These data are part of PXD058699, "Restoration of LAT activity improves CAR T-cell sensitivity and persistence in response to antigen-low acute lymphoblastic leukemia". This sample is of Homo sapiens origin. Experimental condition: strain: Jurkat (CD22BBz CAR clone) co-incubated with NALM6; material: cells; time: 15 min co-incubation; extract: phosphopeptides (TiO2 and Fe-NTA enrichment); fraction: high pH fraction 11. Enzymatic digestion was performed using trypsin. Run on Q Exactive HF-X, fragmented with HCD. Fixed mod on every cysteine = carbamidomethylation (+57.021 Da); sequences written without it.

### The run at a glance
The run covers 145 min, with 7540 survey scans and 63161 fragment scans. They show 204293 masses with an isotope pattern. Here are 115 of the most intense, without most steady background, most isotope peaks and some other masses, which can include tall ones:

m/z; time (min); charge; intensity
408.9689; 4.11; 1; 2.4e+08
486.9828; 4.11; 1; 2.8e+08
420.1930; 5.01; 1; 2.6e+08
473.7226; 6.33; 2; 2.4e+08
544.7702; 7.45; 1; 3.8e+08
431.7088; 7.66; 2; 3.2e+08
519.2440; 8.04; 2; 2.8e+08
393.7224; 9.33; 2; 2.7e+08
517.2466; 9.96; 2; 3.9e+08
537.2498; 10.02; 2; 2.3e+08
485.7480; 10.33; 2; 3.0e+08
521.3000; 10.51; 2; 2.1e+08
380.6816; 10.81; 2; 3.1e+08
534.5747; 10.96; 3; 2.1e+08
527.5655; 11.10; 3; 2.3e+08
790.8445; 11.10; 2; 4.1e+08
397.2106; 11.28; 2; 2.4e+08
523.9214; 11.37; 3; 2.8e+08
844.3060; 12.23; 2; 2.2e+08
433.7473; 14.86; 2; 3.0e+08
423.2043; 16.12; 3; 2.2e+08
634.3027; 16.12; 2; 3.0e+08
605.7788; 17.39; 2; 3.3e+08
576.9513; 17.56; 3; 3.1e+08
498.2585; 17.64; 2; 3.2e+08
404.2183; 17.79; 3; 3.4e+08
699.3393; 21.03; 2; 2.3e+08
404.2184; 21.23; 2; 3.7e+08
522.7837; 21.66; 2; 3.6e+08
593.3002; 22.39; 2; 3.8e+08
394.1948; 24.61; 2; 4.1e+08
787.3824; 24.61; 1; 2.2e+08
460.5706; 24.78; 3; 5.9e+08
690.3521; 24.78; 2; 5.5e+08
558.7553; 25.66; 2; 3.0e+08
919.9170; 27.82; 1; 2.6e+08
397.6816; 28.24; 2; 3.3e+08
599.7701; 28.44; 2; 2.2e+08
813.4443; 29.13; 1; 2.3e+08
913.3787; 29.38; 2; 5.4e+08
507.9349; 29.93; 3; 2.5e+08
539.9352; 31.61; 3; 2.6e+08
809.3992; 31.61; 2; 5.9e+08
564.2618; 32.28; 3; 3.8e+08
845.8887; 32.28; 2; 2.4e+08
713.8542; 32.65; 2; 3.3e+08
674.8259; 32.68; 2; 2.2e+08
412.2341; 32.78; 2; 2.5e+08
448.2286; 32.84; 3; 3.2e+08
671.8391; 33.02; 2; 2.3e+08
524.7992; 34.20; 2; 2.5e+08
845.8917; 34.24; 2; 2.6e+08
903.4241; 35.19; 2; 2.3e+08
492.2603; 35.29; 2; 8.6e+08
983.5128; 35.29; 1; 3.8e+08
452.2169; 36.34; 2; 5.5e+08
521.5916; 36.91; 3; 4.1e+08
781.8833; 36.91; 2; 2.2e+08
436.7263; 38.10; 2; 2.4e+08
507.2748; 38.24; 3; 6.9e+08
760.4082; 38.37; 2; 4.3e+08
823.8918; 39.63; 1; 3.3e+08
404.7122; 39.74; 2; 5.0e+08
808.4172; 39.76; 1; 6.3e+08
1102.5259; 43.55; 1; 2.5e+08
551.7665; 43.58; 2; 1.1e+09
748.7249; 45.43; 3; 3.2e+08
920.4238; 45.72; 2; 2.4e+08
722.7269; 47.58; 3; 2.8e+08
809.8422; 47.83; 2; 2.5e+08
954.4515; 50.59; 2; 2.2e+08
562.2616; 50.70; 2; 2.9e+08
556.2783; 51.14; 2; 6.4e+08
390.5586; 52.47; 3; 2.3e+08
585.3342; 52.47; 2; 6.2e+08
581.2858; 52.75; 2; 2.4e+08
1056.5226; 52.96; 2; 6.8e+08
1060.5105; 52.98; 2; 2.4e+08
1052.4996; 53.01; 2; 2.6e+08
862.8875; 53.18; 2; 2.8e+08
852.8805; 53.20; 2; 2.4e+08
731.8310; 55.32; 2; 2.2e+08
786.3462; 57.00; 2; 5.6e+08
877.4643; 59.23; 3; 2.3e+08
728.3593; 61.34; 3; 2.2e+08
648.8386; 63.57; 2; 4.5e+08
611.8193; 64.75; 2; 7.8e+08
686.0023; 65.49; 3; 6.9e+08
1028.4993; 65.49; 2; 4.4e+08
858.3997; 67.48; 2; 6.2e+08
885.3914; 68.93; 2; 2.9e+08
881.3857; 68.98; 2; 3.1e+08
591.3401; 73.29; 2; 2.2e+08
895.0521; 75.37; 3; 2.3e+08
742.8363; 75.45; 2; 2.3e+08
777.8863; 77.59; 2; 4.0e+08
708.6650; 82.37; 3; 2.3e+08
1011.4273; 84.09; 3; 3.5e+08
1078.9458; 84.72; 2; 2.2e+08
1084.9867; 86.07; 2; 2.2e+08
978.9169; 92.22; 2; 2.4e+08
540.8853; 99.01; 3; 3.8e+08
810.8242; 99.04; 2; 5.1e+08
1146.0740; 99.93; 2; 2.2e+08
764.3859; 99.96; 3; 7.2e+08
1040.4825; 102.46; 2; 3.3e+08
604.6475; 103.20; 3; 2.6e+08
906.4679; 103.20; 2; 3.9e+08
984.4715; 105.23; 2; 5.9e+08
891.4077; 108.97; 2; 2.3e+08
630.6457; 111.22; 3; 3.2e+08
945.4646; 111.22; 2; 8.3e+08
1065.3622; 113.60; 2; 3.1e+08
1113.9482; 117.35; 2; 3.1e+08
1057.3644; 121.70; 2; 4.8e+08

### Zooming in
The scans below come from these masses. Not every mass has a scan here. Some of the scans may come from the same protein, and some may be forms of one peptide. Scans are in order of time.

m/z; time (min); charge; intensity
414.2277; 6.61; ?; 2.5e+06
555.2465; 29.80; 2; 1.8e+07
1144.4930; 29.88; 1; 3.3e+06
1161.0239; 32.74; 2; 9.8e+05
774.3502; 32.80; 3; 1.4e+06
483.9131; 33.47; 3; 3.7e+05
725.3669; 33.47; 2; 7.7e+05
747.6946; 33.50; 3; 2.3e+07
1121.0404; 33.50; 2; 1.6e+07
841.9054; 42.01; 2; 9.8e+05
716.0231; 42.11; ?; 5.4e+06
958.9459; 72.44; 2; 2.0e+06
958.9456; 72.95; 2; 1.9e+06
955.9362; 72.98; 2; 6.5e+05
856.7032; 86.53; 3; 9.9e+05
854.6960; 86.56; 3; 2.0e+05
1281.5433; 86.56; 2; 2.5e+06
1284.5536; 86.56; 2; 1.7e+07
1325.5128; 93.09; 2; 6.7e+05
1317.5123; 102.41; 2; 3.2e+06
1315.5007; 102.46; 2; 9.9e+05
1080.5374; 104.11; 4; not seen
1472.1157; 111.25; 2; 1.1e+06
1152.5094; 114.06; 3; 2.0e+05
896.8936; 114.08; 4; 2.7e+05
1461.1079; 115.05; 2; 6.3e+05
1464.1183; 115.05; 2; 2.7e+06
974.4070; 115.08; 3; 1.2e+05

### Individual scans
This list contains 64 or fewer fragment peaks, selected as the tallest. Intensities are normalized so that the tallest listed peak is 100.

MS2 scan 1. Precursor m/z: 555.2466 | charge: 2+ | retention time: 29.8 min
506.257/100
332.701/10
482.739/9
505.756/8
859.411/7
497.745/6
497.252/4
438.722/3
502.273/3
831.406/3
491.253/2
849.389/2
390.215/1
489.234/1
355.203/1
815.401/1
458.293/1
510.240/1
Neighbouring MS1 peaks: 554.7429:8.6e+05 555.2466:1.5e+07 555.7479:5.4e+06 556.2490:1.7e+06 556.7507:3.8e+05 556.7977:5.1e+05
Annotated peaks: y3 = 355.20; y4 = 502.27; y5(2+) = 332.70; y6(2+) = 390.22; b4-H3PO4 = 510.24; precursor-H3PO4(2+) = 506.26
What it could be:
1. YS(+79.97)DR(+6.02)FSSR(+6.02)	moderate

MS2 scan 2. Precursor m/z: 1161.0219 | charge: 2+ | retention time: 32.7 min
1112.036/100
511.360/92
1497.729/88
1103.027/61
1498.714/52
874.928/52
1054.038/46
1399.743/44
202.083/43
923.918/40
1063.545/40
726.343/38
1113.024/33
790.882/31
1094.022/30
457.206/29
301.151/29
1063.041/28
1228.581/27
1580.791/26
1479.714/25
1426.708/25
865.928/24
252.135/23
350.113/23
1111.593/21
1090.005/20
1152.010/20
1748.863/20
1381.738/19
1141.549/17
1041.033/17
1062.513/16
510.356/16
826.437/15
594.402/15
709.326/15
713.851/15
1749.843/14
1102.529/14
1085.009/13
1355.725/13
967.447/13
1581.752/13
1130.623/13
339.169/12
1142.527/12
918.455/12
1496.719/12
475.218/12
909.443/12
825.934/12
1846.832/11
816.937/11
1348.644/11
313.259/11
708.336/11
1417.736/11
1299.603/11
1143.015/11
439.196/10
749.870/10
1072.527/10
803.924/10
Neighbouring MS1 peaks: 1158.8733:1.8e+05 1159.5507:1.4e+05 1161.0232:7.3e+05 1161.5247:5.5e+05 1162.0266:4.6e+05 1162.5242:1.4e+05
Annotated peaks: y2 = 313.26; y4 = 511.36; y10 = 1141.55; y11 = 1228.58; y12 = 1299.60; y14 = 1497.73; y17 = 1846.83; y17(2+) = 923.92; y18(2+) = 967.45; b2 = 202.08; b3 = 301.15; b5 = 475.22; y5-H3PO4 = 594.40; y11-H3PO4 = 1130.62; y14-H3PO4 = 1399.74; y14-H2O = 1479.71; y15-H3PO4(2+) = 790.88; y17-H3PO4 = 1748.86; y17-H3PO4(2+) = 874.93; y18-H3PO4(2+) = 918.46; b5-H2O = 457.21; b8-H3PO4 = 726.34; precursor-H3PO4(2+) = 1112.04; precursor-H2O(2+) = 1152.01; int PAT(+79.97) = 350.11
What it could be:
1. SNVSSPAT(+79.97)PTASSSSSTT(+79.97)PTR(+6.02)K(+4.03)	high
2. SNVSSPAT(+79.97)PTASSSSS(+79.97)TTPTR(+6.02)K(+4.03)	very low

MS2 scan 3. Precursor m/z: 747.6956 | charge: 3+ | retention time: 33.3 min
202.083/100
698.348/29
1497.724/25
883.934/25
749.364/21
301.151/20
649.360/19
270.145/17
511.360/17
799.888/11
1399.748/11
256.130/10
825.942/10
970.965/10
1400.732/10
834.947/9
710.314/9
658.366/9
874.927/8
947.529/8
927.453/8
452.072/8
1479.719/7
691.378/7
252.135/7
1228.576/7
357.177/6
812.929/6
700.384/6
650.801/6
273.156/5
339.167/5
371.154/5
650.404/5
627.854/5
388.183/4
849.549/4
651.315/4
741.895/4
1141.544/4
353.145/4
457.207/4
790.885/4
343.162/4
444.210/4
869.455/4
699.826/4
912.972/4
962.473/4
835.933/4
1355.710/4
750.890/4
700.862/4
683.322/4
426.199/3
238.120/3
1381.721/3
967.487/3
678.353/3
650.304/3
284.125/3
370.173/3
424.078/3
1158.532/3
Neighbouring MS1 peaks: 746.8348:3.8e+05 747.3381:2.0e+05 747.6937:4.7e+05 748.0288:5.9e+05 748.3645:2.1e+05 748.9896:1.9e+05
Annotated peaks: y4 = 511.36; y8 = 967.49; y10 = 1141.54; y11 = 1228.58; y14 = 1497.72; y14(2+) = 749.36; y15(2+) = 799.89; y17(2+) = 883.93; y18(2+) = 927.45; y19(2+) = 970.97; b2 = 202.08; b3 = 301.15; b4 = 388.18; y14-H3PO4 = 1399.75; y14-H2O = 1479.72; y15-H2O(2+) = 790.89; y17-H3PO4(2+) = 834.95; y17-H2O(2+) = 874.93; b3-NH3 = 284.13; b4-H2O = 370.17; b4-NH3 = 371.15; b5-H2O = 457.21; a3 = 273.16; int SPA-H2O = 238.12; int PAT-H2O = 252.14; int SPA = 256.13; int PAT = 270.15; int SSPA = 343.16; int SPAT = 357.18; int PTASS = 444.21
What it could be:
1. SNVSSPATPTASSSSSTT(+79.97)PTR(+6.02)K(+4.03)	low
2. SNVSSPATPTASSSSS(+79.97)TTPTR(+6.02)K(+4.03)	very low
3. SNVSSPATPTASSSS(+79.97)STTPTR(+6.02)K(+4.03)	very low
4. SNVSSPATPTASSSSST(+79.97)TPTR(+6.02)K(+4.03)	very low

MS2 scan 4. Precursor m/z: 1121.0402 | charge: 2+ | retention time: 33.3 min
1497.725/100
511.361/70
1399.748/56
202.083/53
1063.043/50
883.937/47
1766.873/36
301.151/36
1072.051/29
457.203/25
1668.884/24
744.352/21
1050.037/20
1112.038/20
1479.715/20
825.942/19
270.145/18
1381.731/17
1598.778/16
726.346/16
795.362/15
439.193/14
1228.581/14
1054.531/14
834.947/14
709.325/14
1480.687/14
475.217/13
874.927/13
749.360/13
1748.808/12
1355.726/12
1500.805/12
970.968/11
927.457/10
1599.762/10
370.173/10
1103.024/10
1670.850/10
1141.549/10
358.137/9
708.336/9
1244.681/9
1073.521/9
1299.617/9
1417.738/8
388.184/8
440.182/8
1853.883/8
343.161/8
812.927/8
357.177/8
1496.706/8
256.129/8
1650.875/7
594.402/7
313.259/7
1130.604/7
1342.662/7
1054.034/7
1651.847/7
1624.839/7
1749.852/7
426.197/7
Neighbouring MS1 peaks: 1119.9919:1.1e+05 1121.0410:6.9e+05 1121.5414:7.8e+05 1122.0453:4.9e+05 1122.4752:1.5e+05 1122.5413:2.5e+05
Against scan 2, the neutral mass is about 79.96 Da lighter. Shared peaks include that scan's b3, b5, y2, y4, y10, y11, y12 and y14. Shifted by that mass, divided by the ion's charge: scan 2's y17 to 1766.87, y17(2+) to 883.94, y18(2+) to 927.46.
Annotated peaks: y2 = 313.26; y4 = 511.36; y9 = 1054.53; y10 = 1141.55; y11 = 1228.58; y12 = 1299.62; y14 = 1497.73; y14(2+) = 749.36; y15 = 1598.78; y17 = 1766.87; y17(2+) = 883.94; y18 = 1853.88; y18(2+) = 927.46; y19(2+) = 970.97; b2 = 202.08; b3 = 301.15; b4 = 388.18; b5 = 475.22; b8 = 744.35; y5-H3PO4 = 594.40; y11-H3PO4 = 1130.60; y14-H3PO4 = 1399.75; y14-H2O = 1479.72; y14-NH3 = 1480.69; y15-H3PO4 = 1500.81; y17-H3PO4 = 1668.88; y17-NH3 = 1749.85; y17-H3PO4(2+) = 834.95; y17-H2O(2+) = 874.93; b4-H2O = 370.17; b5-H2O = 457.20; b8-H2O = 726.35; precursor-H3PO4(2+) = 1072.05; precursor-H2O(2+) = 1112.04; int SPA = 256.13; int PAT = 270.15; int SSPA = 343.16; int SPAT = 357.18
What it could be:
1. SNVSSPATPTASSSSSTT(+79.97)PTR(+6.02)K(+4.03)	high

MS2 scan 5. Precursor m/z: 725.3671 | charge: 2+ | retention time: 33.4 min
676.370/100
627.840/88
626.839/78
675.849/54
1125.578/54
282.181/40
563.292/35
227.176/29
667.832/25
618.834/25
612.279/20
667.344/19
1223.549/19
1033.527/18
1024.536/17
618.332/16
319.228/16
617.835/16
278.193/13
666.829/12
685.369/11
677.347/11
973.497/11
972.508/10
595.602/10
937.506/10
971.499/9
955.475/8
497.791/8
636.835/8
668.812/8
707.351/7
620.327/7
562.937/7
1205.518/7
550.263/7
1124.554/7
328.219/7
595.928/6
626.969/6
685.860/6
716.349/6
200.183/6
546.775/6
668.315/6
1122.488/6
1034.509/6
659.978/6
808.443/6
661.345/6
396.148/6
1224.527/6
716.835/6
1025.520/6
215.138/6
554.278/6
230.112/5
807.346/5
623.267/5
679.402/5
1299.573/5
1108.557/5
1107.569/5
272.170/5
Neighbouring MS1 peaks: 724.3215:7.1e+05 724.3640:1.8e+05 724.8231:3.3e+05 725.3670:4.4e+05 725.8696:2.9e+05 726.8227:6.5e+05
Annotated peaks: y3 = 319.23; y9 = 1122.49; y10 = 1223.55; y10(2+) = 612.28; y11(2+) = 668.81; b2 = 227.18; b3 = 328.22; b11 = 1299.57; y6-H3PO4 = 679.40; y7-H3PO4 = 808.44; y8-H3PO4 = 937.51; y9-H3PO4 = 1024.54; y10-H3PO4 = 1125.58; y10-H2O = 1205.52; y10-H3PO4(2+) = 563.29; b9-H3PO4 = 1033.53; precursor-H3PO4(2+) = 676.37; precursor-H2O(2+) = 716.35; precursor-NH3(2+) = 716.84
What it could be:
1. LITSEEER(+6.02)S(+79.97)PAK(+4.03)	very high

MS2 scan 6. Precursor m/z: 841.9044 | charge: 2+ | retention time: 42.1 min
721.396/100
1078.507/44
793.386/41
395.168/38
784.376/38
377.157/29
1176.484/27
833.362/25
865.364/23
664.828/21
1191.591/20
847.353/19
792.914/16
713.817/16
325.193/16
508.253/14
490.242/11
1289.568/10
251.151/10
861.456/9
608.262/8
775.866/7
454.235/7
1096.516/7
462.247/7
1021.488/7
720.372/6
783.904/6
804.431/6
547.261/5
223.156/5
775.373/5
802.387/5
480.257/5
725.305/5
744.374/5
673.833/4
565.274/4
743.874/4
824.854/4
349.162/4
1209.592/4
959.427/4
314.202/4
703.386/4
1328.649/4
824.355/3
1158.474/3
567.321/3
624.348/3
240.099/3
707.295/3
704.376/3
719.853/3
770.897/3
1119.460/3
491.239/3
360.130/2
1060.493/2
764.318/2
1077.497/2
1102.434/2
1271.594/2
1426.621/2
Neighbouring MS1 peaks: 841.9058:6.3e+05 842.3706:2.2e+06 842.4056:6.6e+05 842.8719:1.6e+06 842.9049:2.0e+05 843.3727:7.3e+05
Annotated peaks: -
What it could be: none found

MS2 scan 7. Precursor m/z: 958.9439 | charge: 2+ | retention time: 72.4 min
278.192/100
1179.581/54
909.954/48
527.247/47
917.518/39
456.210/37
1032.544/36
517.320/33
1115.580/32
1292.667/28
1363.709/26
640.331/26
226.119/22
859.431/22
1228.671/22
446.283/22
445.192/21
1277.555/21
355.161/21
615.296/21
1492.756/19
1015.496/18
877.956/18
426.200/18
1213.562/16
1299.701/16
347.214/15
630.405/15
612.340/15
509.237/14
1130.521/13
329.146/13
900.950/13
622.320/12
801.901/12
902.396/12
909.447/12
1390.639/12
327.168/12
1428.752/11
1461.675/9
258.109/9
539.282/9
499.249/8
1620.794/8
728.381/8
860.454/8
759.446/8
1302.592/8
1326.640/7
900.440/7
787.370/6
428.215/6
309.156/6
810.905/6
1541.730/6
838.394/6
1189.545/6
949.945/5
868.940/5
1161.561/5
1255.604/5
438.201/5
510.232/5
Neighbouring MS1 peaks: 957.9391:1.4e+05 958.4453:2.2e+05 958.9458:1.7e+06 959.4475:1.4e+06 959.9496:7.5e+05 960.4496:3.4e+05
Annotated peaks: y2 = 278.19; y3 = 445.19; y5 = 615.30; y6 = 728.38; y9 = 1015.50; y10 = 1130.52; y11 = 1277.56; y12 = 1390.64; y13 = 1461.68; b3 = 327.17; b4 = 456.21; b5 = 527.25; b6 = 640.33; b7 = 787.37; b8 = 902.40; b12 = 1302.59; y3-H3PO4 = 347.21; y4-H3PO4 = 446.28; y5-H3PO4 = 517.32; y6-H3PO4 = 630.41; y7-H3PO4 = 759.45; y9-H3PO4 = 917.52; y9-H2O(2+) = 499.25; y10-H3PO4 = 1032.54; y11-H3PO4 = 1179.58; y11-CH4SO = 1213.56; y12-H3PO4 = 1292.67; y12-CH4SO = 1326.64; y13-H3PO4 = 1363.71; y14-H3PO4 = 1492.76; y15-H3PO4 = 1620.79; y15-H3PO4(2+) = 810.91; y16-H3PO4(2+) = 859.43; b3-H2O = 309.16; b4-H2O = 438.20; b5-H2O = 509.24; b6-H2O = 622.32; b8-CH4SO = 838.39; b15-H3PO4 = 1541.73; a4 = 428.22; a6 = 612.34; precursor-H3PO4(2+) = 909.95; precursor-H2O(2+) = 949.95; int PQ = 226.12; int QE = 258.11; int QEA = 329.15; int PQE = 355.16; int PQEA = 426.20; int PQEAI = 539.28
What it could be:
1. TPQEAIM(+15.99)DGTEIAVS(+79.97)PR(+6.02)	very high

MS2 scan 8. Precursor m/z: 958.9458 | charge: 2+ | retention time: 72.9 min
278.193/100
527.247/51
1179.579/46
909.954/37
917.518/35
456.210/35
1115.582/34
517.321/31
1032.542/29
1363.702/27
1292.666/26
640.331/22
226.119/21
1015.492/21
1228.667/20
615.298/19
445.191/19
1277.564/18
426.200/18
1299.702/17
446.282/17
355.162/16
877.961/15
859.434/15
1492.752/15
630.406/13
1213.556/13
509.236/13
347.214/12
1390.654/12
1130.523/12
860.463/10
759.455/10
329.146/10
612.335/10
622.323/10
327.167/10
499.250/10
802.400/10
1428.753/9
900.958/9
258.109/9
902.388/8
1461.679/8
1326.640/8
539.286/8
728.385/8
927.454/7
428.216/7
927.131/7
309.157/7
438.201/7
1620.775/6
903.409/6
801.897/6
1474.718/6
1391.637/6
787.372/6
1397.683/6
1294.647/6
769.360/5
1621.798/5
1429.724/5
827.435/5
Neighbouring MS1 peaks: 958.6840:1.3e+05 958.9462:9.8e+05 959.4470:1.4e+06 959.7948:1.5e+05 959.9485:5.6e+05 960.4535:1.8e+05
Same precursor as scan 7. The peaks in common include scan 7's y2, y3, y5, y6, y9, y10, y11 and y13.
Annotated peaks: y2 = 278.19; y3 = 445.19; y5 = 615.30; y6 = 728.39; y9 = 1015.49; y10 = 1130.52; y11 = 1277.56; y13 = 1461.68; b3 = 327.17; b4 = 456.21; b5 = 527.25; b6 = 640.33; b7 = 787.37; b8 = 902.39; y3-H3PO4 = 347.21; y4-H3PO4 = 446.28; y5-H3PO4 = 517.32; y6-H3PO4 = 630.41; y9-H3PO4 = 917.52; y9-H2O(2+) = 499.25; y10-H3PO4 = 1032.54; y11-H3PO4 = 1179.58; y11-CH4SO = 1213.56; y12-H3PO4 = 1292.67; y12-CH4SO = 1326.64; y13-H3PO4 = 1363.70; y13-CH4SO = 1397.68; y14-H3PO4 = 1492.75; y16-H3PO4(2+) = 859.43; b3-H2O = 309.16; b4-H2O = 438.20; b5-H2O = 509.24; b6-H2O = 622.32; b7-H2O = 769.36; a4 = 428.22; a6 = 612.34; precursor-H3PO4(2+) = 909.95; int PQ = 226.12; int QE = 258.11; int QEA = 329.15; int PQE = 355.16; int PQEA = 426.20; int PQEAI = 539.29
What it could be:
1. TPQEAIM(+15.99)DGTEIAVS(+79.97)PR(+6.02)	very high

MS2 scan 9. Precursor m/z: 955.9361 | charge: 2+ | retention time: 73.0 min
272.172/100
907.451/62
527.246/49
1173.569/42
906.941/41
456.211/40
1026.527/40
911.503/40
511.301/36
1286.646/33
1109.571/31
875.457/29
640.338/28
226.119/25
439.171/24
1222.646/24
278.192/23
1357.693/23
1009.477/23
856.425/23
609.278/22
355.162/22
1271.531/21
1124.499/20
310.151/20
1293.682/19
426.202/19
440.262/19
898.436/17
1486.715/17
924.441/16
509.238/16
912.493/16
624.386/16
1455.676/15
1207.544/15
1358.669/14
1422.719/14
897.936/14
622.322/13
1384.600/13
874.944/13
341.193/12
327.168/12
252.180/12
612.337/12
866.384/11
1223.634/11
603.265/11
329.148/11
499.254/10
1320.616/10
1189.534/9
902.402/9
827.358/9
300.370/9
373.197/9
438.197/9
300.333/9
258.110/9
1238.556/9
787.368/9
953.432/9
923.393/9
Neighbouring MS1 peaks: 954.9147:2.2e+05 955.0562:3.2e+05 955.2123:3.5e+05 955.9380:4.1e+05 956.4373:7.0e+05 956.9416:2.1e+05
Compared with scan 7, this peptide measures about 6.02 Da lighter. Shared peaks include that scan's b3, b4, b5, b6, b7 and b8. Moved by the same mass: scan 7's y2 to 272.17, y3 to 439.17, y5 to 609.28, y9 to 1009.48, y10 to 1124.50.
Annotated peaks: y2 = 272.17; y3 = 439.17; y5 = 609.28; y9 = 1009.48; y10 = 1124.50; y11 = 1271.53; y12 = 1384.60; y13 = 1455.68; b3 = 327.17; b4 = 456.21; b5 = 527.25; b6 = 640.34; b7 = 787.37; b8 = 902.40; y3-H3PO4 = 341.19; y4-H3PO4 = 440.26; y5-H3PO4 = 511.30; y6-H3PO4 = 624.39; y9-H3PO4 = 911.50; y10-H3PO4 = 1026.53; y11-H3PO4 = 1173.57; y11-CH4SO = 1207.54; y12-H3PO4 = 1286.65; y12-CH4SO = 1320.62; y13-H3PO4 = 1357.69; y14-H3PO4 = 1486.72; y16-H3PO4(2+) = 856.43; b4-H2O = 438.20; b5-H2O = 509.24; b6-H2O = 622.32; a5 = 499.25; a6 = 612.34; precursor-H3PO4(2+) = 906.94; int PQ = 226.12; int QE = 258.11; int QEA = 329.15; int PQE = 355.16; int PQEA = 426.20; precursor-H3PO4(2+) iso1 = 907.45
What it could be:
1. TPQEAIM(+15.99)DGTEIAVS(+79.97)PR	very high

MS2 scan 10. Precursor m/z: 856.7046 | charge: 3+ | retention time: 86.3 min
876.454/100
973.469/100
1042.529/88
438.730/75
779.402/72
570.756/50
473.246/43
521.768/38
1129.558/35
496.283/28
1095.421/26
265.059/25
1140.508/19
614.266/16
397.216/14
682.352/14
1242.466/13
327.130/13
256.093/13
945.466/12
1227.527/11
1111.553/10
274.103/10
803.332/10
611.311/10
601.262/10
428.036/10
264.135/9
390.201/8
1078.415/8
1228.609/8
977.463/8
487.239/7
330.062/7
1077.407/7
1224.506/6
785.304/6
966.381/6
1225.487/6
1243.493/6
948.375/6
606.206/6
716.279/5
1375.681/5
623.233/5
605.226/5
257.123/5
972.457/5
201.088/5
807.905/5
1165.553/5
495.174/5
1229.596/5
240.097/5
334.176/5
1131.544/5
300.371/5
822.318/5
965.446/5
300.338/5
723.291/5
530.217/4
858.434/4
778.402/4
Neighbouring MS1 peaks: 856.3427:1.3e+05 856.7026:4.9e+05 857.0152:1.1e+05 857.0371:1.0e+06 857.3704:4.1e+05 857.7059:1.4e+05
Annotated peaks: y3 = 397.22; y4 = 496.28; y5 = 611.31; y6 = 682.35; y7 = 779.40; y7(2+) = 390.20; y8 = 876.45; y8(2+) = 438.73; y10 = 1140.51; y10(2+) = 570.76; y11 = 1227.53; y11(2+) = 614.27; b3 = 274.10; b6 = 601.26; b7 = 716.28; b8 = 803.33; b9 = 966.38; b10 = 1095.42; y8-H2O = 858.43; y9-H3PO4 = 945.47; y9-H3PO4(2+) = 473.25; y10-H3PO4 = 1042.53; y10-H3PO4(2+) = 521.77; y11-H3PO4 = 1129.56; y12-H3PO4 = 1228.61; y13-H3PO4 = 1375.68; b3-H2O = 256.09; b4-H2O = 327.13; b8-H2O = 785.30; b9-H2O = 948.38; b10-H2O = 1077.41; b10-NH3 = 1078.42; b11-NH3 = 1225.49; int QQ = 257.12; int PS(+79.97) = 265.06; int FVS = 334.18; int DSYE = 495.17
What it could be:
1. DASAQQDSYEFVSPS(+79.97)PPADVSER(+6.02)	very high

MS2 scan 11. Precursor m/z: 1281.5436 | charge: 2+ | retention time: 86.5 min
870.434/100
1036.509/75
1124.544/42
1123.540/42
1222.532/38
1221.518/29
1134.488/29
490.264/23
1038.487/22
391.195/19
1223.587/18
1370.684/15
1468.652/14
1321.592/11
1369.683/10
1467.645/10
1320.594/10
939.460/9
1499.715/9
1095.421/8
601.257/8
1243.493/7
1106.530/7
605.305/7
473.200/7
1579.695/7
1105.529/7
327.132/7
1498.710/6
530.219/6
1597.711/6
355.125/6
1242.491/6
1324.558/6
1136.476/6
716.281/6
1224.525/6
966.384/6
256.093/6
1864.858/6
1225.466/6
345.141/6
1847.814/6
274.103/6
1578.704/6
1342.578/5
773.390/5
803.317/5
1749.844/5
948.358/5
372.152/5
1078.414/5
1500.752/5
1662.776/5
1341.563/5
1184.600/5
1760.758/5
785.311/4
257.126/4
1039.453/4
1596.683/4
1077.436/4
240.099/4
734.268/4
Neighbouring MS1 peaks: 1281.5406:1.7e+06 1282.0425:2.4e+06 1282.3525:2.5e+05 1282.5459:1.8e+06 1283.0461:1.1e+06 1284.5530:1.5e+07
Compared with scan 10, the neutral mass is about 6.02 Da lighter. Shared peaks include scan 10's b3, b6, b7, b8, b9 and b10. Shifted by that mass: that scan's y3 to 391.20, y4 to 490.26, y7 to 773.39, y8 to 870.43, y10 to 1134.49.
Annotated peaks: y3 = 391.20; y4 = 490.26; y7 = 773.39; y8 = 870.43; y10 = 1134.49; y11 = 1221.52; y12 = 1320.59; y13 = 1467.65; y14 = 1596.68; b3 = 274.10; b4 = 345.14; b5 = 473.20; b6 = 601.26; b7 = 716.28; b8 = 803.32; b9 = 966.38; b10 = 1095.42; b11 = 1242.49; b12 = 1341.56; y9-H3PO4 = 939.46; y10-H3PO4 = 1036.51; y11-H3PO4 = 1123.54; y13-H3PO4 = 1369.68; y14-H3PO4 = 1498.71; y14-H2O = 1578.70; y20-NH3(2+) = 1136.48; b3-H2O = 256.09; b4-H2O = 327.13; b8-H2O = 785.31; b11-NH3 = 1225.47; int QQ = 257.13; int QQD = 372.15; y11-H3PO4 iso1 = 1124.54; y11 iso1 = 1222.53; b11 iso1 = 1243.49; y12 iso1 = 1321.59; b12 iso1 = 1342.58; y13-H3PO4 iso1 = 1370.68; y13 iso1 = 1468.65; y14-H3PO4 iso1 = 1499.72; y14-H2O iso1 = 1579.70
What it could be:
1. DASAQQDSYEFVSPS(+79.97)PPADVSER	very high

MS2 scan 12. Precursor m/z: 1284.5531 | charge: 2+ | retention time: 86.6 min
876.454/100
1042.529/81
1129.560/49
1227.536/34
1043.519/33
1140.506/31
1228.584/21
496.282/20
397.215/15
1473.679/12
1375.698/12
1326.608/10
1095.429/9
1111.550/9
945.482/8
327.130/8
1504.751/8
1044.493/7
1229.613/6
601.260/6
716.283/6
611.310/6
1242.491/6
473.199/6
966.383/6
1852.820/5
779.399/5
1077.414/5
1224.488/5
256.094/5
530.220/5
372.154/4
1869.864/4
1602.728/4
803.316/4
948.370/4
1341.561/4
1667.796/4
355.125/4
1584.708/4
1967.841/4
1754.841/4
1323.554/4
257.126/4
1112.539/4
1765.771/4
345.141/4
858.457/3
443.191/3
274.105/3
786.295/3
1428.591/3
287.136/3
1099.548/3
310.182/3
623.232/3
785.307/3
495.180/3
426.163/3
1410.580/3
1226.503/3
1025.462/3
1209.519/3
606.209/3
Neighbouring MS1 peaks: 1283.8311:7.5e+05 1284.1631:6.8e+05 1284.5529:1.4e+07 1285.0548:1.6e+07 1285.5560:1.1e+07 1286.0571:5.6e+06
Same neutral mass as scan 10, at another charge and at about the same time. Shared peaks include that scan's b10, y3, y4, y5, y7, y8, y10 and y11.
Annotated peaks: y2 = 310.18; y3 = 397.22; y4 = 496.28; y5 = 611.31; y7 = 779.40; y8 = 876.45; y10 = 1140.51; y11 = 1227.54; y12 = 1326.61; y13 = 1473.68; y14 = 1602.73; y15 = 1765.77; y16 = 1852.82; y17 = 1967.84; b3 = 274.11; b4 = 345.14; b5 = 473.20; b6 = 601.26; b7 = 716.28; b8 = 803.32; b9 = 966.38; b10 = 1095.43; b11 = 1242.49; b12 = 1341.56; b13 = 1428.59; y9-H3PO4 = 945.48; y10-H3PO4 = 1042.53; y11-H3PO4 = 1129.56; y11-H2O = 1209.52; y13-H3PO4 = 1375.70; y14-H3PO4 = 1504.75; y14-H2O = 1584.71; y15-H3PO4 = 1667.80; y16-H3PO4 = 1754.84; y17-H3PO4 = 1869.86; b3-H2O = 256.09; b4-H2O = 327.13; b8-H2O = 785.31; b8-NH3 = 786.30; b9-H2O = 948.37; b10-H2O = 1077.41; b11-H2O = 1224.49; b12-H2O = 1323.55; b13-H2O = 1410.58; int QQ = 257.13; int SAQ = 287.14; int QQD = 372.15; int AQQD = 443.19
What it could be:
1. DASAQQDSYEFVSPS(+79.97)PPADVSER(+6.02)	very high

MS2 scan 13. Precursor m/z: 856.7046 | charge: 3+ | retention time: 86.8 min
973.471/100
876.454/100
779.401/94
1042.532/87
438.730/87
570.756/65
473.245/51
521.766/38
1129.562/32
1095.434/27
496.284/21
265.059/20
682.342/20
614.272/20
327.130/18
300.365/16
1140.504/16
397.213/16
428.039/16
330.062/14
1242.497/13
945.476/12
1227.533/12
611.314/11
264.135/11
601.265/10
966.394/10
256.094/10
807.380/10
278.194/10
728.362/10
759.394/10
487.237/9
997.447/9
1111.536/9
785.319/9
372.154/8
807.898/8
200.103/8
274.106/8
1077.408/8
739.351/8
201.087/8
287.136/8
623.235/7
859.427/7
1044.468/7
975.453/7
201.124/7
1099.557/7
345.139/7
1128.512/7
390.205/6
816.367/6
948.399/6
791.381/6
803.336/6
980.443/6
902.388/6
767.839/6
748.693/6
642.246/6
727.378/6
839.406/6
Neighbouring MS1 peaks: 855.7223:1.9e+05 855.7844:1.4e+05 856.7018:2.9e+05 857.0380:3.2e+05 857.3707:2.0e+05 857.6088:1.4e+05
Same precursor as scan 10 and at about the same time. Shared peaks include that scan's y7, y7(2+), y8, y8(2+), y10, y10(2+), y11 and y11(2+).
Annotated peaks: y3 = 397.21; y4 = 496.28; y5 = 611.31; y6 = 682.34; y7 = 779.40; y7(2+) = 390.21; y8 = 876.45; y8(2+) = 438.73; y10 = 1140.50; y10(2+) = 570.76; y11 = 1227.53; y11(2+) = 614.27; b3 = 274.11; b4 = 345.14; b6 = 601.27; b9 = 966.39; b10 = 1095.43; b11 = 1242.50; y8-NH3 = 859.43; y9-H3PO4 = 945.48; y9-H3PO4(2+) = 473.25; y10-H3PO4 = 1042.53; y10-H3PO4(2+) = 521.77; y11-H3PO4 = 1129.56; b3-H2O = 256.09; b4-H2O = 327.13; b8-H2O = 785.32; b10-H2O = 1077.41; int AQ = 200.10; int PS(+79.97) = 265.06; int SAQ = 287.14; int QQD = 372.15
What it could be:
1. DASAQQDSYEFVSPS(+79.97)PPADVSER(+6.02)	very high

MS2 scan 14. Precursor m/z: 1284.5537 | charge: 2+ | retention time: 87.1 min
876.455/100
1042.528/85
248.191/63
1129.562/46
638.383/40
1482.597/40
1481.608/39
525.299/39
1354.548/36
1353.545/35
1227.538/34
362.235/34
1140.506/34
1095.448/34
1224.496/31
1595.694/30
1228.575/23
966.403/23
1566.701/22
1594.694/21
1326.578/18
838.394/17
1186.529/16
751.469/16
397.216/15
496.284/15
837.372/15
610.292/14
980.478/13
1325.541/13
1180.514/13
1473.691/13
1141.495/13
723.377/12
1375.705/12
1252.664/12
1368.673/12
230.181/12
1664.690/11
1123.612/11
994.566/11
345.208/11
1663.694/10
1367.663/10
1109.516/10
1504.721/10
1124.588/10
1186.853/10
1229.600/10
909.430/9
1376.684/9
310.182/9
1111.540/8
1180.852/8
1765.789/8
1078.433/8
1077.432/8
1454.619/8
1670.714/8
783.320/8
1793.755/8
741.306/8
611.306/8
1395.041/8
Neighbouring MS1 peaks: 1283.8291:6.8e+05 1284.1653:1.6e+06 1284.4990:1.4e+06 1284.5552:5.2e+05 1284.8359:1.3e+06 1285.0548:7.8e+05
Same neutral mass as scan 10, in a different charge state. The peaks in common include that scan's y3, y4, y5, y8, y10 and y11.
Annotated peaks: y2 = 310.18; y3 = 397.22; y4 = 496.28; y5 = 611.31; y8 = 876.46; y10 = 1140.51; y11 = 1227.54; y13 = 1473.69; y15 = 1765.79; y10-H3PO4 = 1042.53; y11-H3PO4 = 1129.56; y13-H3PO4 = 1375.71; b11-H2O = 1224.50
What it could be:
1. DASAQQDSYEFVSPS(+79.97)PPADVSER(+6.02)	very high

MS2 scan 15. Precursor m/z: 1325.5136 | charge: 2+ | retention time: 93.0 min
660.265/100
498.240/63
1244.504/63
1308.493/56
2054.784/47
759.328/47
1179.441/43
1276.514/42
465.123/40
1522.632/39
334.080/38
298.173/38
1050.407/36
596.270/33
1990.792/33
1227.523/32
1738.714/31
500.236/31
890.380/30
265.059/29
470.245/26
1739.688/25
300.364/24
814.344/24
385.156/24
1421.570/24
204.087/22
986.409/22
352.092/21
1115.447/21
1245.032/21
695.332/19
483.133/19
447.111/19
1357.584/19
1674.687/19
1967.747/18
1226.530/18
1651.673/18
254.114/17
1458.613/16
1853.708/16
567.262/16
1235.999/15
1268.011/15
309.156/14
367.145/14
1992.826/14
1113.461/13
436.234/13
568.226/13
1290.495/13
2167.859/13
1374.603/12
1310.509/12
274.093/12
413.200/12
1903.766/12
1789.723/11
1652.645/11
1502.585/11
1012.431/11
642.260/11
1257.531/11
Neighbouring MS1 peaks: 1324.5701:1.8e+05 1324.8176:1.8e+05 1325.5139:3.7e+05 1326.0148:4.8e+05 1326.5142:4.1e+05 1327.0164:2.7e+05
Annotated peaks: y2 = 298.17; y3 = 413.20; y4 = 500.24; y5 = 660.27; y6 = 759.33; y7 = 890.38; y8 = 1050.41; y9 = 1179.44; y10 = 1308.49; y11 = 1421.57; y12 = 1522.63; y13 = 1651.67; y14 = 1738.71; y15 = 1853.71; y16 = 1967.75; y17 = 2054.78; y18 = 2167.86; b2 = 265.06; b3 = 352.09; b4 = 483.13; y4-CH4SO = 436.23; y5-CH4SO = 596.27; y5-H2O = 642.26; y6-CH4SO = 695.33; y8-CH4SO = 986.41; y9-CH4SO = 1115.45; y10-H2O = 1290.50; y11-CH4SO = 1357.58; y15-CH4SO = 1789.72; y16-CH4SO = 1903.77; y17-CH4SO = 1990.79; b3-H3PO4 = 254.11; b3-H2O = 334.08; b4-H3PO4 = 385.16; b4-H2O = 465.12; b5-H3PO4 = 498.24; b8-H3PO4 = 814.34; precursor-H3PO4(2+) = 1276.51
What it could be:
1. S(+79.97)PSMISNDSETLEECMVCSDM(+15.99)K(+4.03)	high

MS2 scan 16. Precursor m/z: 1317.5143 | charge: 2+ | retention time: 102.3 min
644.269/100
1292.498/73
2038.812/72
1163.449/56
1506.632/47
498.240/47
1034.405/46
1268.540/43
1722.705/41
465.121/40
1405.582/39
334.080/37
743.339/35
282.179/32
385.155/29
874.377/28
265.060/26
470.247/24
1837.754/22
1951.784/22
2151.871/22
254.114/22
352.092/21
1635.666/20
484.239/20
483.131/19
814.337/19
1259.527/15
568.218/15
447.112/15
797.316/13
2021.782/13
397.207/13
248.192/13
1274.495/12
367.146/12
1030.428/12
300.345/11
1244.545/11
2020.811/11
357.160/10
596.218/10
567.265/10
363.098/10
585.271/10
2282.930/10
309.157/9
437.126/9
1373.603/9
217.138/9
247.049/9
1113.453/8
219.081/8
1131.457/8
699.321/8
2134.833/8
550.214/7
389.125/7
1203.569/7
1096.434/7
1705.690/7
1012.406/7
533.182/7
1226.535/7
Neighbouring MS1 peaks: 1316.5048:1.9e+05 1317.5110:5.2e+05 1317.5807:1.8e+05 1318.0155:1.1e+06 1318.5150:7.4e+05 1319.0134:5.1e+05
Relative to scan 15, this peptide measures about 16.00 Da lighter. The peaks in common include that scan's b2, b3 and b4. Shifted by that mass: scan 15's y2 to 282.18, y3 to 397.21, y4 to 484.24, y5 to 644.27, y6 to 743.34.
Annotated peaks: y2 = 282.18; y3 = 397.21; y4 = 484.24; y5 = 644.27; y6 = 743.34; y7 = 874.38; y8 = 1034.41; y9 = 1163.45; y10 = 1292.50; y11 = 1405.58; y12 = 1506.63; y13 = 1635.67; y14 = 1722.71; y16 = 1951.78; y17 = 2038.81; y18 = 2151.87; y19 = 2282.93; b2 = 265.06; b3 = 352.09; b4 = 483.13; b5 = 596.22; y10-H2O = 1274.50; y14-NH3 = 1705.69; y17-H2O = 2020.81; y17-NH3 = 2021.78; b2-H2O = 247.05; b3-H3PO4 = 254.11; b3-H2O = 334.08; b4-H3PO4 = 385.16; b4-H2O = 465.12; b5-H3PO4 = 498.24; b6-H3PO4 = 585.27; b7-H3PO4 = 699.32; b8-H3PO4 = 814.34; b10-H3PO4 = 1030.43; b11-H3PO4 = 1131.46; b12-H3PO4 = 1244.55; b13-H3PO4 = 1373.60; int SM = 219.08; int CSD = 363.10
What it could be:
1. S(+79.97)PSMISNDSETLEECMVCSDMK(+4.03)	very high

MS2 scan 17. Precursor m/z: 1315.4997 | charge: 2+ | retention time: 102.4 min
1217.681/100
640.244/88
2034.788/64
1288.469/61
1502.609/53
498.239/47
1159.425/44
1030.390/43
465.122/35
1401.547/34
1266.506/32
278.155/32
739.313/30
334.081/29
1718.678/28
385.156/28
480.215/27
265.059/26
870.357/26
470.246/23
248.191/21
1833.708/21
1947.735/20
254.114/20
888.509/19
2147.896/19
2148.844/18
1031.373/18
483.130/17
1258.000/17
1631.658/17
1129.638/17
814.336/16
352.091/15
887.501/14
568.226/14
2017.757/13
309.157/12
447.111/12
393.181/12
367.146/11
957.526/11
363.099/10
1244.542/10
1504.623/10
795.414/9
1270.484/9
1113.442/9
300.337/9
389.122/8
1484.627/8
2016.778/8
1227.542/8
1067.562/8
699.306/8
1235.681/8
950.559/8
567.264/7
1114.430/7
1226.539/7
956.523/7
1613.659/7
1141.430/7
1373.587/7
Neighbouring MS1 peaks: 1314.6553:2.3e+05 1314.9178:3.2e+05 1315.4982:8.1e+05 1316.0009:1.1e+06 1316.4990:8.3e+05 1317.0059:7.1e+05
Relative to scan 16, the neutral mass is about 4.03 Da lighter. Shared peaks include scan 16's b2, b3 and b4. Shifted by that mass: that scan's y2 to 278.16, y3 to 393.18, y4 to 480.22, y5 to 640.24, y6 to 739.31.
Annotated peaks: y2 = 278.16; y3 = 393.18; y4 = 480.22; y5 = 640.24; y6 = 739.31; y7 = 870.36; y8 = 1030.39; y9 = 1159.43; y10 = 1288.47; y11 = 1401.55; y12 = 1502.61; y13 = 1631.66; y14 = 1718.68; y15 = 1833.71; y16 = 1947.74; y17 = 2034.79; y18 = 2147.90; b2 = 265.06; b3 = 352.09; b4 = 483.13; y9-H2O = 1141.43; y13-H2O = 1613.66; y17-H2O = 2016.78; y17-NH3 = 2017.76; b3-H3PO4 = 254.11; b3-H2O = 334.08; b4-H3PO4 = 385.16; b4-H2O = 465.12; b5-H3PO4 = 498.24; b7-H3PO4 = 699.31; b8-H3PO4 = 814.34; b12-H3PO4 = 1244.54; b13-H3PO4 = 1373.59; precursor-H3PO4(2+) = 1266.51; int CSD = 363.10
What it could be:
1. S(+79.97)PSMISNDSETLEECMVCSDMK	high

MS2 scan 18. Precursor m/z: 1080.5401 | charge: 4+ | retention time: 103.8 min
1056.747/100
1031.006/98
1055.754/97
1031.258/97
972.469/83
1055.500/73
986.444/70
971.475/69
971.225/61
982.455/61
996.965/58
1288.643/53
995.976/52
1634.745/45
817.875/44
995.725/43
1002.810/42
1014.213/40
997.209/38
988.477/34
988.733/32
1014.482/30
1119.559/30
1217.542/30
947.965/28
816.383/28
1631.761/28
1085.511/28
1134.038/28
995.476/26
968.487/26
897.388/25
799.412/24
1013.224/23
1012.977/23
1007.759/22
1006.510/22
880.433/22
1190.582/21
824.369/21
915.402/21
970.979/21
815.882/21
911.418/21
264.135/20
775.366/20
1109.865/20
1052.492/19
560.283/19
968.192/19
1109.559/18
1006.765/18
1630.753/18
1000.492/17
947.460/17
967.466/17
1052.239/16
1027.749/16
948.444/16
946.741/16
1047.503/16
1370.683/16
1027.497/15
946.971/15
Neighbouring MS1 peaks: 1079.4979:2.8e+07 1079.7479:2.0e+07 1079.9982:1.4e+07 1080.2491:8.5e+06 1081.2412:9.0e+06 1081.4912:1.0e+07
Annotated peaks: -
What it could be: no confident match

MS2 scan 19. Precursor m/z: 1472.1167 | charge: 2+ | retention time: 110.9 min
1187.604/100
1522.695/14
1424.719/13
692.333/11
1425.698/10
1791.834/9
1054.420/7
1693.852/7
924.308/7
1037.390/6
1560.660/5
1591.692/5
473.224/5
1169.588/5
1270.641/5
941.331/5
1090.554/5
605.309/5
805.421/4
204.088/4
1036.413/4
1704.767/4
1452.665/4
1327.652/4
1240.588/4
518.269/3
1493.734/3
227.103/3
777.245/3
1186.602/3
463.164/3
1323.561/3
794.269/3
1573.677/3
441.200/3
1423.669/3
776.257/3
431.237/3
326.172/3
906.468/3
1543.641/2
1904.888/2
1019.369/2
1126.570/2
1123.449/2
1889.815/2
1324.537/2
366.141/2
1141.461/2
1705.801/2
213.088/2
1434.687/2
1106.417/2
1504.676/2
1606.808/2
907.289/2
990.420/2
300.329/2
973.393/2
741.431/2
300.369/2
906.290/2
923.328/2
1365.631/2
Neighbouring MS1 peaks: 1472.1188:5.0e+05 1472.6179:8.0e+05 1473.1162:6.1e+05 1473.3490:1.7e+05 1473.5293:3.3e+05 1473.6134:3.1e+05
Annotated peaks: y3 = 431.24; y4 = 518.27; y5 = 605.31; y6 = 692.33; y7 = 805.42; y8 = 906.47; y10 = 1090.55; y11 = 1187.60; y14 = 1522.70; y17 = 1889.82; b4 = 463.16; b7 = 794.27; b8 = 941.33; b9 = 1054.42; b10 = 1141.46; y11-H2O = 1169.59; y12-H3PO4 = 1270.64; y14-H3PO4 = 1424.72; y14-H2O = 1504.68; y17-H3PO4 = 1791.83; b7-H2O = 776.26; b7-NH3 = 777.25; b8-H2O = 923.33; b8-NH3 = 924.31; b9-CH4SO = 990.42; b9-H2O = 1036.41; b9-NH3 = 1037.39; b10-H2O = 1123.45; b12-H3PO4 = 1323.56
What it could be:
1. NSNM(+15.99)SDEFISLS(+79.97)PGT(+79.97)PPSTLSSSSYR(+6.02)	high

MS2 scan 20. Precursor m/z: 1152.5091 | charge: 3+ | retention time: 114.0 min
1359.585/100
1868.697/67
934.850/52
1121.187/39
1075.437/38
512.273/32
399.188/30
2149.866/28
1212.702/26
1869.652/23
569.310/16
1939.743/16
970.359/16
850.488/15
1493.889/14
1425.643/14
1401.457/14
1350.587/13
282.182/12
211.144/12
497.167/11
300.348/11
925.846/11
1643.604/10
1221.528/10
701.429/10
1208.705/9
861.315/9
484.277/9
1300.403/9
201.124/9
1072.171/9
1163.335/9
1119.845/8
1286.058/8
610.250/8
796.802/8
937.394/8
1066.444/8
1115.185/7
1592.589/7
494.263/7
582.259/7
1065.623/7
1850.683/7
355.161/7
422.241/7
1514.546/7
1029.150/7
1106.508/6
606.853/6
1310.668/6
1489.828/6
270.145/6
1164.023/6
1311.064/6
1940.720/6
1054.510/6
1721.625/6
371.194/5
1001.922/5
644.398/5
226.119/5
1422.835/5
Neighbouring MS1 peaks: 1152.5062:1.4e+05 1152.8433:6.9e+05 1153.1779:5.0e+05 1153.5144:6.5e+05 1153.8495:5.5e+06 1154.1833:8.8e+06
Annotated peaks: y9 = 1163.34; y10 = 1300.40; y11 = 1401.46; y12 = 1514.55; y13 = 1643.60; y15 = 1868.70; y15(2+) = 934.85; y16 = 1939.74; y16(2+) = 970.36; y18 = 2149.87; y18(2+) = 1075.44; y22(2+) = 1311.06; y23(2+) = 1359.59; b2 = 201.12; b4 = 497.17; b5 = 610.25; y15-H2O = 1850.68; y15-H2O(2+) = 925.85; y18-H2O(2+) = 1066.44; y23-H2O(2+) = 1350.59; b3-H3PO4 = 270.15; b4-H3PO4 = 399.19; b5-H3PO4 = 512.27; b14-H3PO4 = 1489.83; a5 = 582.26; precursor-H3PO4(3+) = 1119.85; int PL = 211.14; int PQ = 226.12; int PLA = 282.18; int PQE = 355.16; int QEI = 371.19; int PPNL = 422.24; int PPNLF = 569.31
What it could be:
1. SIS(+79.97)EIKPPNLFPLAPQEITHCHDEDDDEE	high
2. S(+79.97)ISEIKPPNLFPLAPQEITHCHDEDDDEE	very low

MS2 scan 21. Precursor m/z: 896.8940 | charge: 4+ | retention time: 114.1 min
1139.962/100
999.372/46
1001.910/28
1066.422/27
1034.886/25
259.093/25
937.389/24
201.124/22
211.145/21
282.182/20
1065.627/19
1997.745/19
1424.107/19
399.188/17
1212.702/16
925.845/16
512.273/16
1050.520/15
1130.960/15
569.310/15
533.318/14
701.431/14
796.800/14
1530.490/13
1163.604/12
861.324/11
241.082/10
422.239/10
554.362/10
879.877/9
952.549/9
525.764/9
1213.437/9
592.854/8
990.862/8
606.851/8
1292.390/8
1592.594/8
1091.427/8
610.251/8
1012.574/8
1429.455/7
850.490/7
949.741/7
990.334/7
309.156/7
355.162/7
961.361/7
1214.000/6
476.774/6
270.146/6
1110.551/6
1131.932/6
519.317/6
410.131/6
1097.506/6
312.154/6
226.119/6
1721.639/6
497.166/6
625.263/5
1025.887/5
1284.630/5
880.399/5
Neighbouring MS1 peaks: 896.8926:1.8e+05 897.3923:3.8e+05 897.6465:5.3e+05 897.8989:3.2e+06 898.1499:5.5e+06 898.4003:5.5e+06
Compared with scan 20, this peptide measures about 129.04 Da heavier. The two peak together, so the shorter may have broken off the longer in the ion source. The peaks in common include scan 20's b2, b4 and b5. Moved by the same mass, divided by the ion's charge: scan 20's y9 to 1292.39 (y10 here), y10 to 1429.46 (y11 here), y11 to 1530.49 (y12 here), y15 to 1997.75 (y16 here), y15(2+) to 999.37 (y16(2+) here).
Annotated peaks: y10 = 1292.39; y11 = 1429.46; y12 = 1530.49; y16 = 1997.75; y16(2+) = 999.37; y17(2+) = 1034.89; y18(2+) = 1091.43; y19(2+) = 1139.96; y24(2+) = 1424.11; y24(3+) = 949.74; b2 = 201.12; b4 = 497.17; b5 = 610.25; y2-H2O = 259.09; y16-NH3(2+) = 990.86; y17-H2O(2+) = 1025.89; y19-H2O(2+) = 1130.96; b3-H3PO4 = 270.15; b4-H3PO4 = 399.19; b5-H3PO4 = 512.27; int PL = 211.15; int PQ = 226.12; int PLA = 282.18; int PPN = 309.16; int PQE = 355.16; int IS(+79.97)E = 410.13; int PPNL = 422.24; int PPNLF = 569.31
What it could be:
1. SIS(+79.97)EIKPPNLFPLAPQEITHCHDEDDDEEE	high

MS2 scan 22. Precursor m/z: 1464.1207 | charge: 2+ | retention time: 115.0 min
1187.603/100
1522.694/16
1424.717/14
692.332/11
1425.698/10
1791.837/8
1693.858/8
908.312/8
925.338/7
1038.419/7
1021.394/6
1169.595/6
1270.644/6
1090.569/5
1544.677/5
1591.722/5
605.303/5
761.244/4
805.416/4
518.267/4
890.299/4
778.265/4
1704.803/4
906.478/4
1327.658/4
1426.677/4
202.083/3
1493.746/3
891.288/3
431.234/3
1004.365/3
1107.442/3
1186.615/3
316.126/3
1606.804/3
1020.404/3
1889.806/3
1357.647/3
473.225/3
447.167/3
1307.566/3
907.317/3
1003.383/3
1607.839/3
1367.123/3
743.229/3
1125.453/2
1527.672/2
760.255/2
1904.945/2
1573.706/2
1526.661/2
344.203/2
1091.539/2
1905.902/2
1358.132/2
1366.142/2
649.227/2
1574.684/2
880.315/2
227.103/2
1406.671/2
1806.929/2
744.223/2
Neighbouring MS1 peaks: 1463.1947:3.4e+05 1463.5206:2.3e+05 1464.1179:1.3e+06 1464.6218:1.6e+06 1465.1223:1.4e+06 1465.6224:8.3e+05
Against scan 19, the neutral mass is about 15.99 Da lighter. Recurring here: that scan's y3, y4, y5, y6, y7, y11, y14 and y17. Moved by the same mass: that scan's b4 to 447.17, b7 to 778.27, b8 to 925.34, b9 to 1038.42, b10 to 1125.45.
Annotated peaks: y2 = 344.20; y3 = 431.23; y4 = 518.27; y5 = 605.30; y6 = 692.33; y7 = 805.42; y11 = 1187.60; y14 = 1522.69; y17 = 1889.81; b2 = 202.08; b3 = 316.13; b4 = 447.17; b6 = 649.23; b7 = 778.27; b8 = 925.34; b9 = 1038.42; b10 = 1125.45; y11-H2O = 1169.60; y12-H3PO4 = 1270.64; y13-H3PO4 = 1327.66; y14-H3PO4 = 1424.72; y15-H3PO4 = 1591.72; y16-H3PO4 = 1704.80; y17-H3PO4 = 1791.84; b7-H2O = 760.26; b7-NH3 = 761.24; b8-H2O = 907.32; b8-NH3 = 908.31; b9-H2O = 1020.40; b9-NH3 = 1021.39; b10-H2O = 1107.44; b12-H3PO4 = 1307.57
What it could be:
1. NSNMSDEFISLS(+79.97)PGT(+79.97)PPSTLSSSSYR(+6.02)	very high

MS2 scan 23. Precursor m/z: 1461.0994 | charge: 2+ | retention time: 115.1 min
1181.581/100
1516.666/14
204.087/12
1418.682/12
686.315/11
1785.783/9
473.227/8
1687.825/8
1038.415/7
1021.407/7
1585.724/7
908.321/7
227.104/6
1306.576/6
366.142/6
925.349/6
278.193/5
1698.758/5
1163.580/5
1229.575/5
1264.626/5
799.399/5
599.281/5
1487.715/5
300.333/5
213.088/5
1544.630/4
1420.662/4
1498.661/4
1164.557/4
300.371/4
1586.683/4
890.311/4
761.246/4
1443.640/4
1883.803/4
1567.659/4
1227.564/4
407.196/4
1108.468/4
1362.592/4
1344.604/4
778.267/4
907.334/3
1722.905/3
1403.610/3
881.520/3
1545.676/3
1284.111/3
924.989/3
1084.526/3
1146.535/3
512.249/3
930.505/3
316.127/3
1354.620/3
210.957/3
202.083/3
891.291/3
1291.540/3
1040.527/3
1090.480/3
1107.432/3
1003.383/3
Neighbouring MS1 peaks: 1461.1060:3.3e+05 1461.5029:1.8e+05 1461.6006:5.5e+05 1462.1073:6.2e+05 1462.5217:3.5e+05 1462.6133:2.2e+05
Relative to scan 22, the neutral mass is about 6.04 Da lighter. The peaks in common include that scan's b2, b3, b7, b8 and b9. Moved by the same mass: that scan's y11 to 1181.58, y14 to 1516.67, y17 to 1883.80.
Annotated peaks: y4 = 512.25; y5 = 599.28; y6 = 686.32; y7 = 799.40; y10 = 1084.53; y11 = 1181.58; y12 = 1362.59; y14 = 1516.67; y17 = 1883.80; b2 = 202.08; b3 = 316.13; b7 = 778.27; b8 = 925.35; b9 = 1038.42; y3-H2O = 407.20; y11-H2O = 1163.58; y11-NH3 = 1164.56; y12-H3PO4 = 1264.63; y12-H2O = 1344.60; y14-H3PO4 = 1418.68; y14-H2O = 1498.66; y16-H3PO4 = 1698.76; y17-H3PO4 = 1785.78; b7-NH3 = 761.25; b8-H2O = 907.33; b8-NH3 = 908.32; b9-NH3 = 1021.41; b10-H2O = 1107.43
What it could be:
1. NSNMSDEFISLS(+79.97)PGT(+79.97)PPSTLSSSSYR	high
2. NSNMSDEFIS(+79.97)LSPGT(+79.97)PPSTLSSSSYR	very low

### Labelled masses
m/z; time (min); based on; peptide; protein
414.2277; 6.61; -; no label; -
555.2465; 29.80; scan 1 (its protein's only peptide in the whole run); YS(+79.97)DR(+6.02)FSSR(+6.02) (uncertain); SRSF5, if the peptide is right (rests on one peptide)
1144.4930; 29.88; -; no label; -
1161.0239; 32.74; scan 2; SNVSSPAT(+79.97)PTASSSSSTT(+79.97)PTR(+6.02)K(+4.03) (site uncertain); TP53BP1
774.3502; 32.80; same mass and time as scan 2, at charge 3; SNVSSPAT(+79.97)PTASSSSSTT(+79.97)PTR(+6.02)K(+4.03) (site uncertain); TP53BP1
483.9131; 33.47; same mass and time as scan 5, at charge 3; LITSEEER(+6.02)S(+79.97)PAK(+4.03); TP53BP1
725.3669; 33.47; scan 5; LITSEEER(+6.02)S(+79.97)PAK(+4.03); TP53BP1
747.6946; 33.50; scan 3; SNVSSPATPTASSSSSTT(+79.97)PTR(+6.02)K(+4.03) (site uncertain); TP53BP1
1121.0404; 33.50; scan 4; SNVSSPATPTASSSSSTT(+79.97)PTR(+6.02)K(+4.03); TP53BP1
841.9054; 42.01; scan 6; no label; -
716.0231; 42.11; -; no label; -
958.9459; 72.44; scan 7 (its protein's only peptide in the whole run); TPQEAIM(+15.99)DGTEIAVS(+79.97)PR(+6.02); RING1 (rests on one peptide)
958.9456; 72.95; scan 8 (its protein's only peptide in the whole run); TPQEAIM(+15.99)DGTEIAVS(+79.97)PR(+6.02); RING1 (rests on one peptide)
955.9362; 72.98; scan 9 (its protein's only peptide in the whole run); TPQEAIM(+15.99)DGTEIAVS(+79.97)PR; RING1 (rests on one peptide)
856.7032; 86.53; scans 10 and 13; DASAQQDSYEFVSPS(+79.97)PPADVSER(+6.02); BARD1
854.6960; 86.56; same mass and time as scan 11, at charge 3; DASAQQDSYEFVSPS(+79.97)PPADVSER; BARD1
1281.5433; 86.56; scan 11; DASAQQDSYEFVSPS(+79.97)PPADVSER; BARD1
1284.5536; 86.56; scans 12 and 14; DASAQQDSYEFVSPS(+79.97)PPADVSER(+6.02); BARD1
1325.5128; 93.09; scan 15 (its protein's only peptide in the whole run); S(+79.97)PSMISNDSETLEECMVCSDM(+15.99)K(+4.03); MIB1 (rests on one peptide)
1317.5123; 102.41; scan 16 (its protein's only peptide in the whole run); S(+79.97)PSMISNDSETLEECMVCSDMK(+4.03); MIB1 (rests on one peptide)
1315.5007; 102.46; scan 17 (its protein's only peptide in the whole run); S(+79.97)PSMISNDSETLEECMVCSDMK; MIB1 (rests on one peptide)
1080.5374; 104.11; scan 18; no label; -
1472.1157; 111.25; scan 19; NSNM(+15.99)SDEFISLS(+79.97)PGT(+79.97)PPSTLSSSSYR(+6.02); BARD1
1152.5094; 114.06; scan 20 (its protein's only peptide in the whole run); SIS(+79.97)EIKPPNLFPLAPQEITHCHDEDDDEE (site uncertain); NT5C2 (rests on one peptide)
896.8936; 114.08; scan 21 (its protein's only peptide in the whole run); SIS(+79.97)EIKPPNLFPLAPQEITHCHDEDDDEEE; NT5C2 (rests on one peptide)
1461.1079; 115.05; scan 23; NSNMSDEFISLS(+79.97)PGT(+79.97)PPSTLSSSSYR (site uncertain); BARD1
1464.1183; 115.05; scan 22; NSNMSDEFISLS(+79.97)PGT(+79.97)PPSTLSSSSYR(+6.02); BARD1
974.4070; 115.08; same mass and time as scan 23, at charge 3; NSNMSDEFISLS(+79.97)PGT(+79.97)PPSTLSSSSYR (site uncertain); BARD1

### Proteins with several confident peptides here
- Scans 2, 3, 4 and 5: 2 peptides of TP53-binding protein 1 (TP53BP1, Q12888). These scans cover residues 1631-1652 and 1670-1681 of its 1972 residues.
- Scans 10, 11, 12, 13, 14, 19, 22 and 23: 2 peptides of BRCA1-associated RING domain protein 1 (BARD1, Q99728). These scans cover residues 172-194 and 380-405 of its 777 residues.
- Scans 20 and 21: 2 peptides of Cytosolic purine 5'-nucleotidase (NT5C2, P49902). These scans cover residues 527-556 of its 561 residues.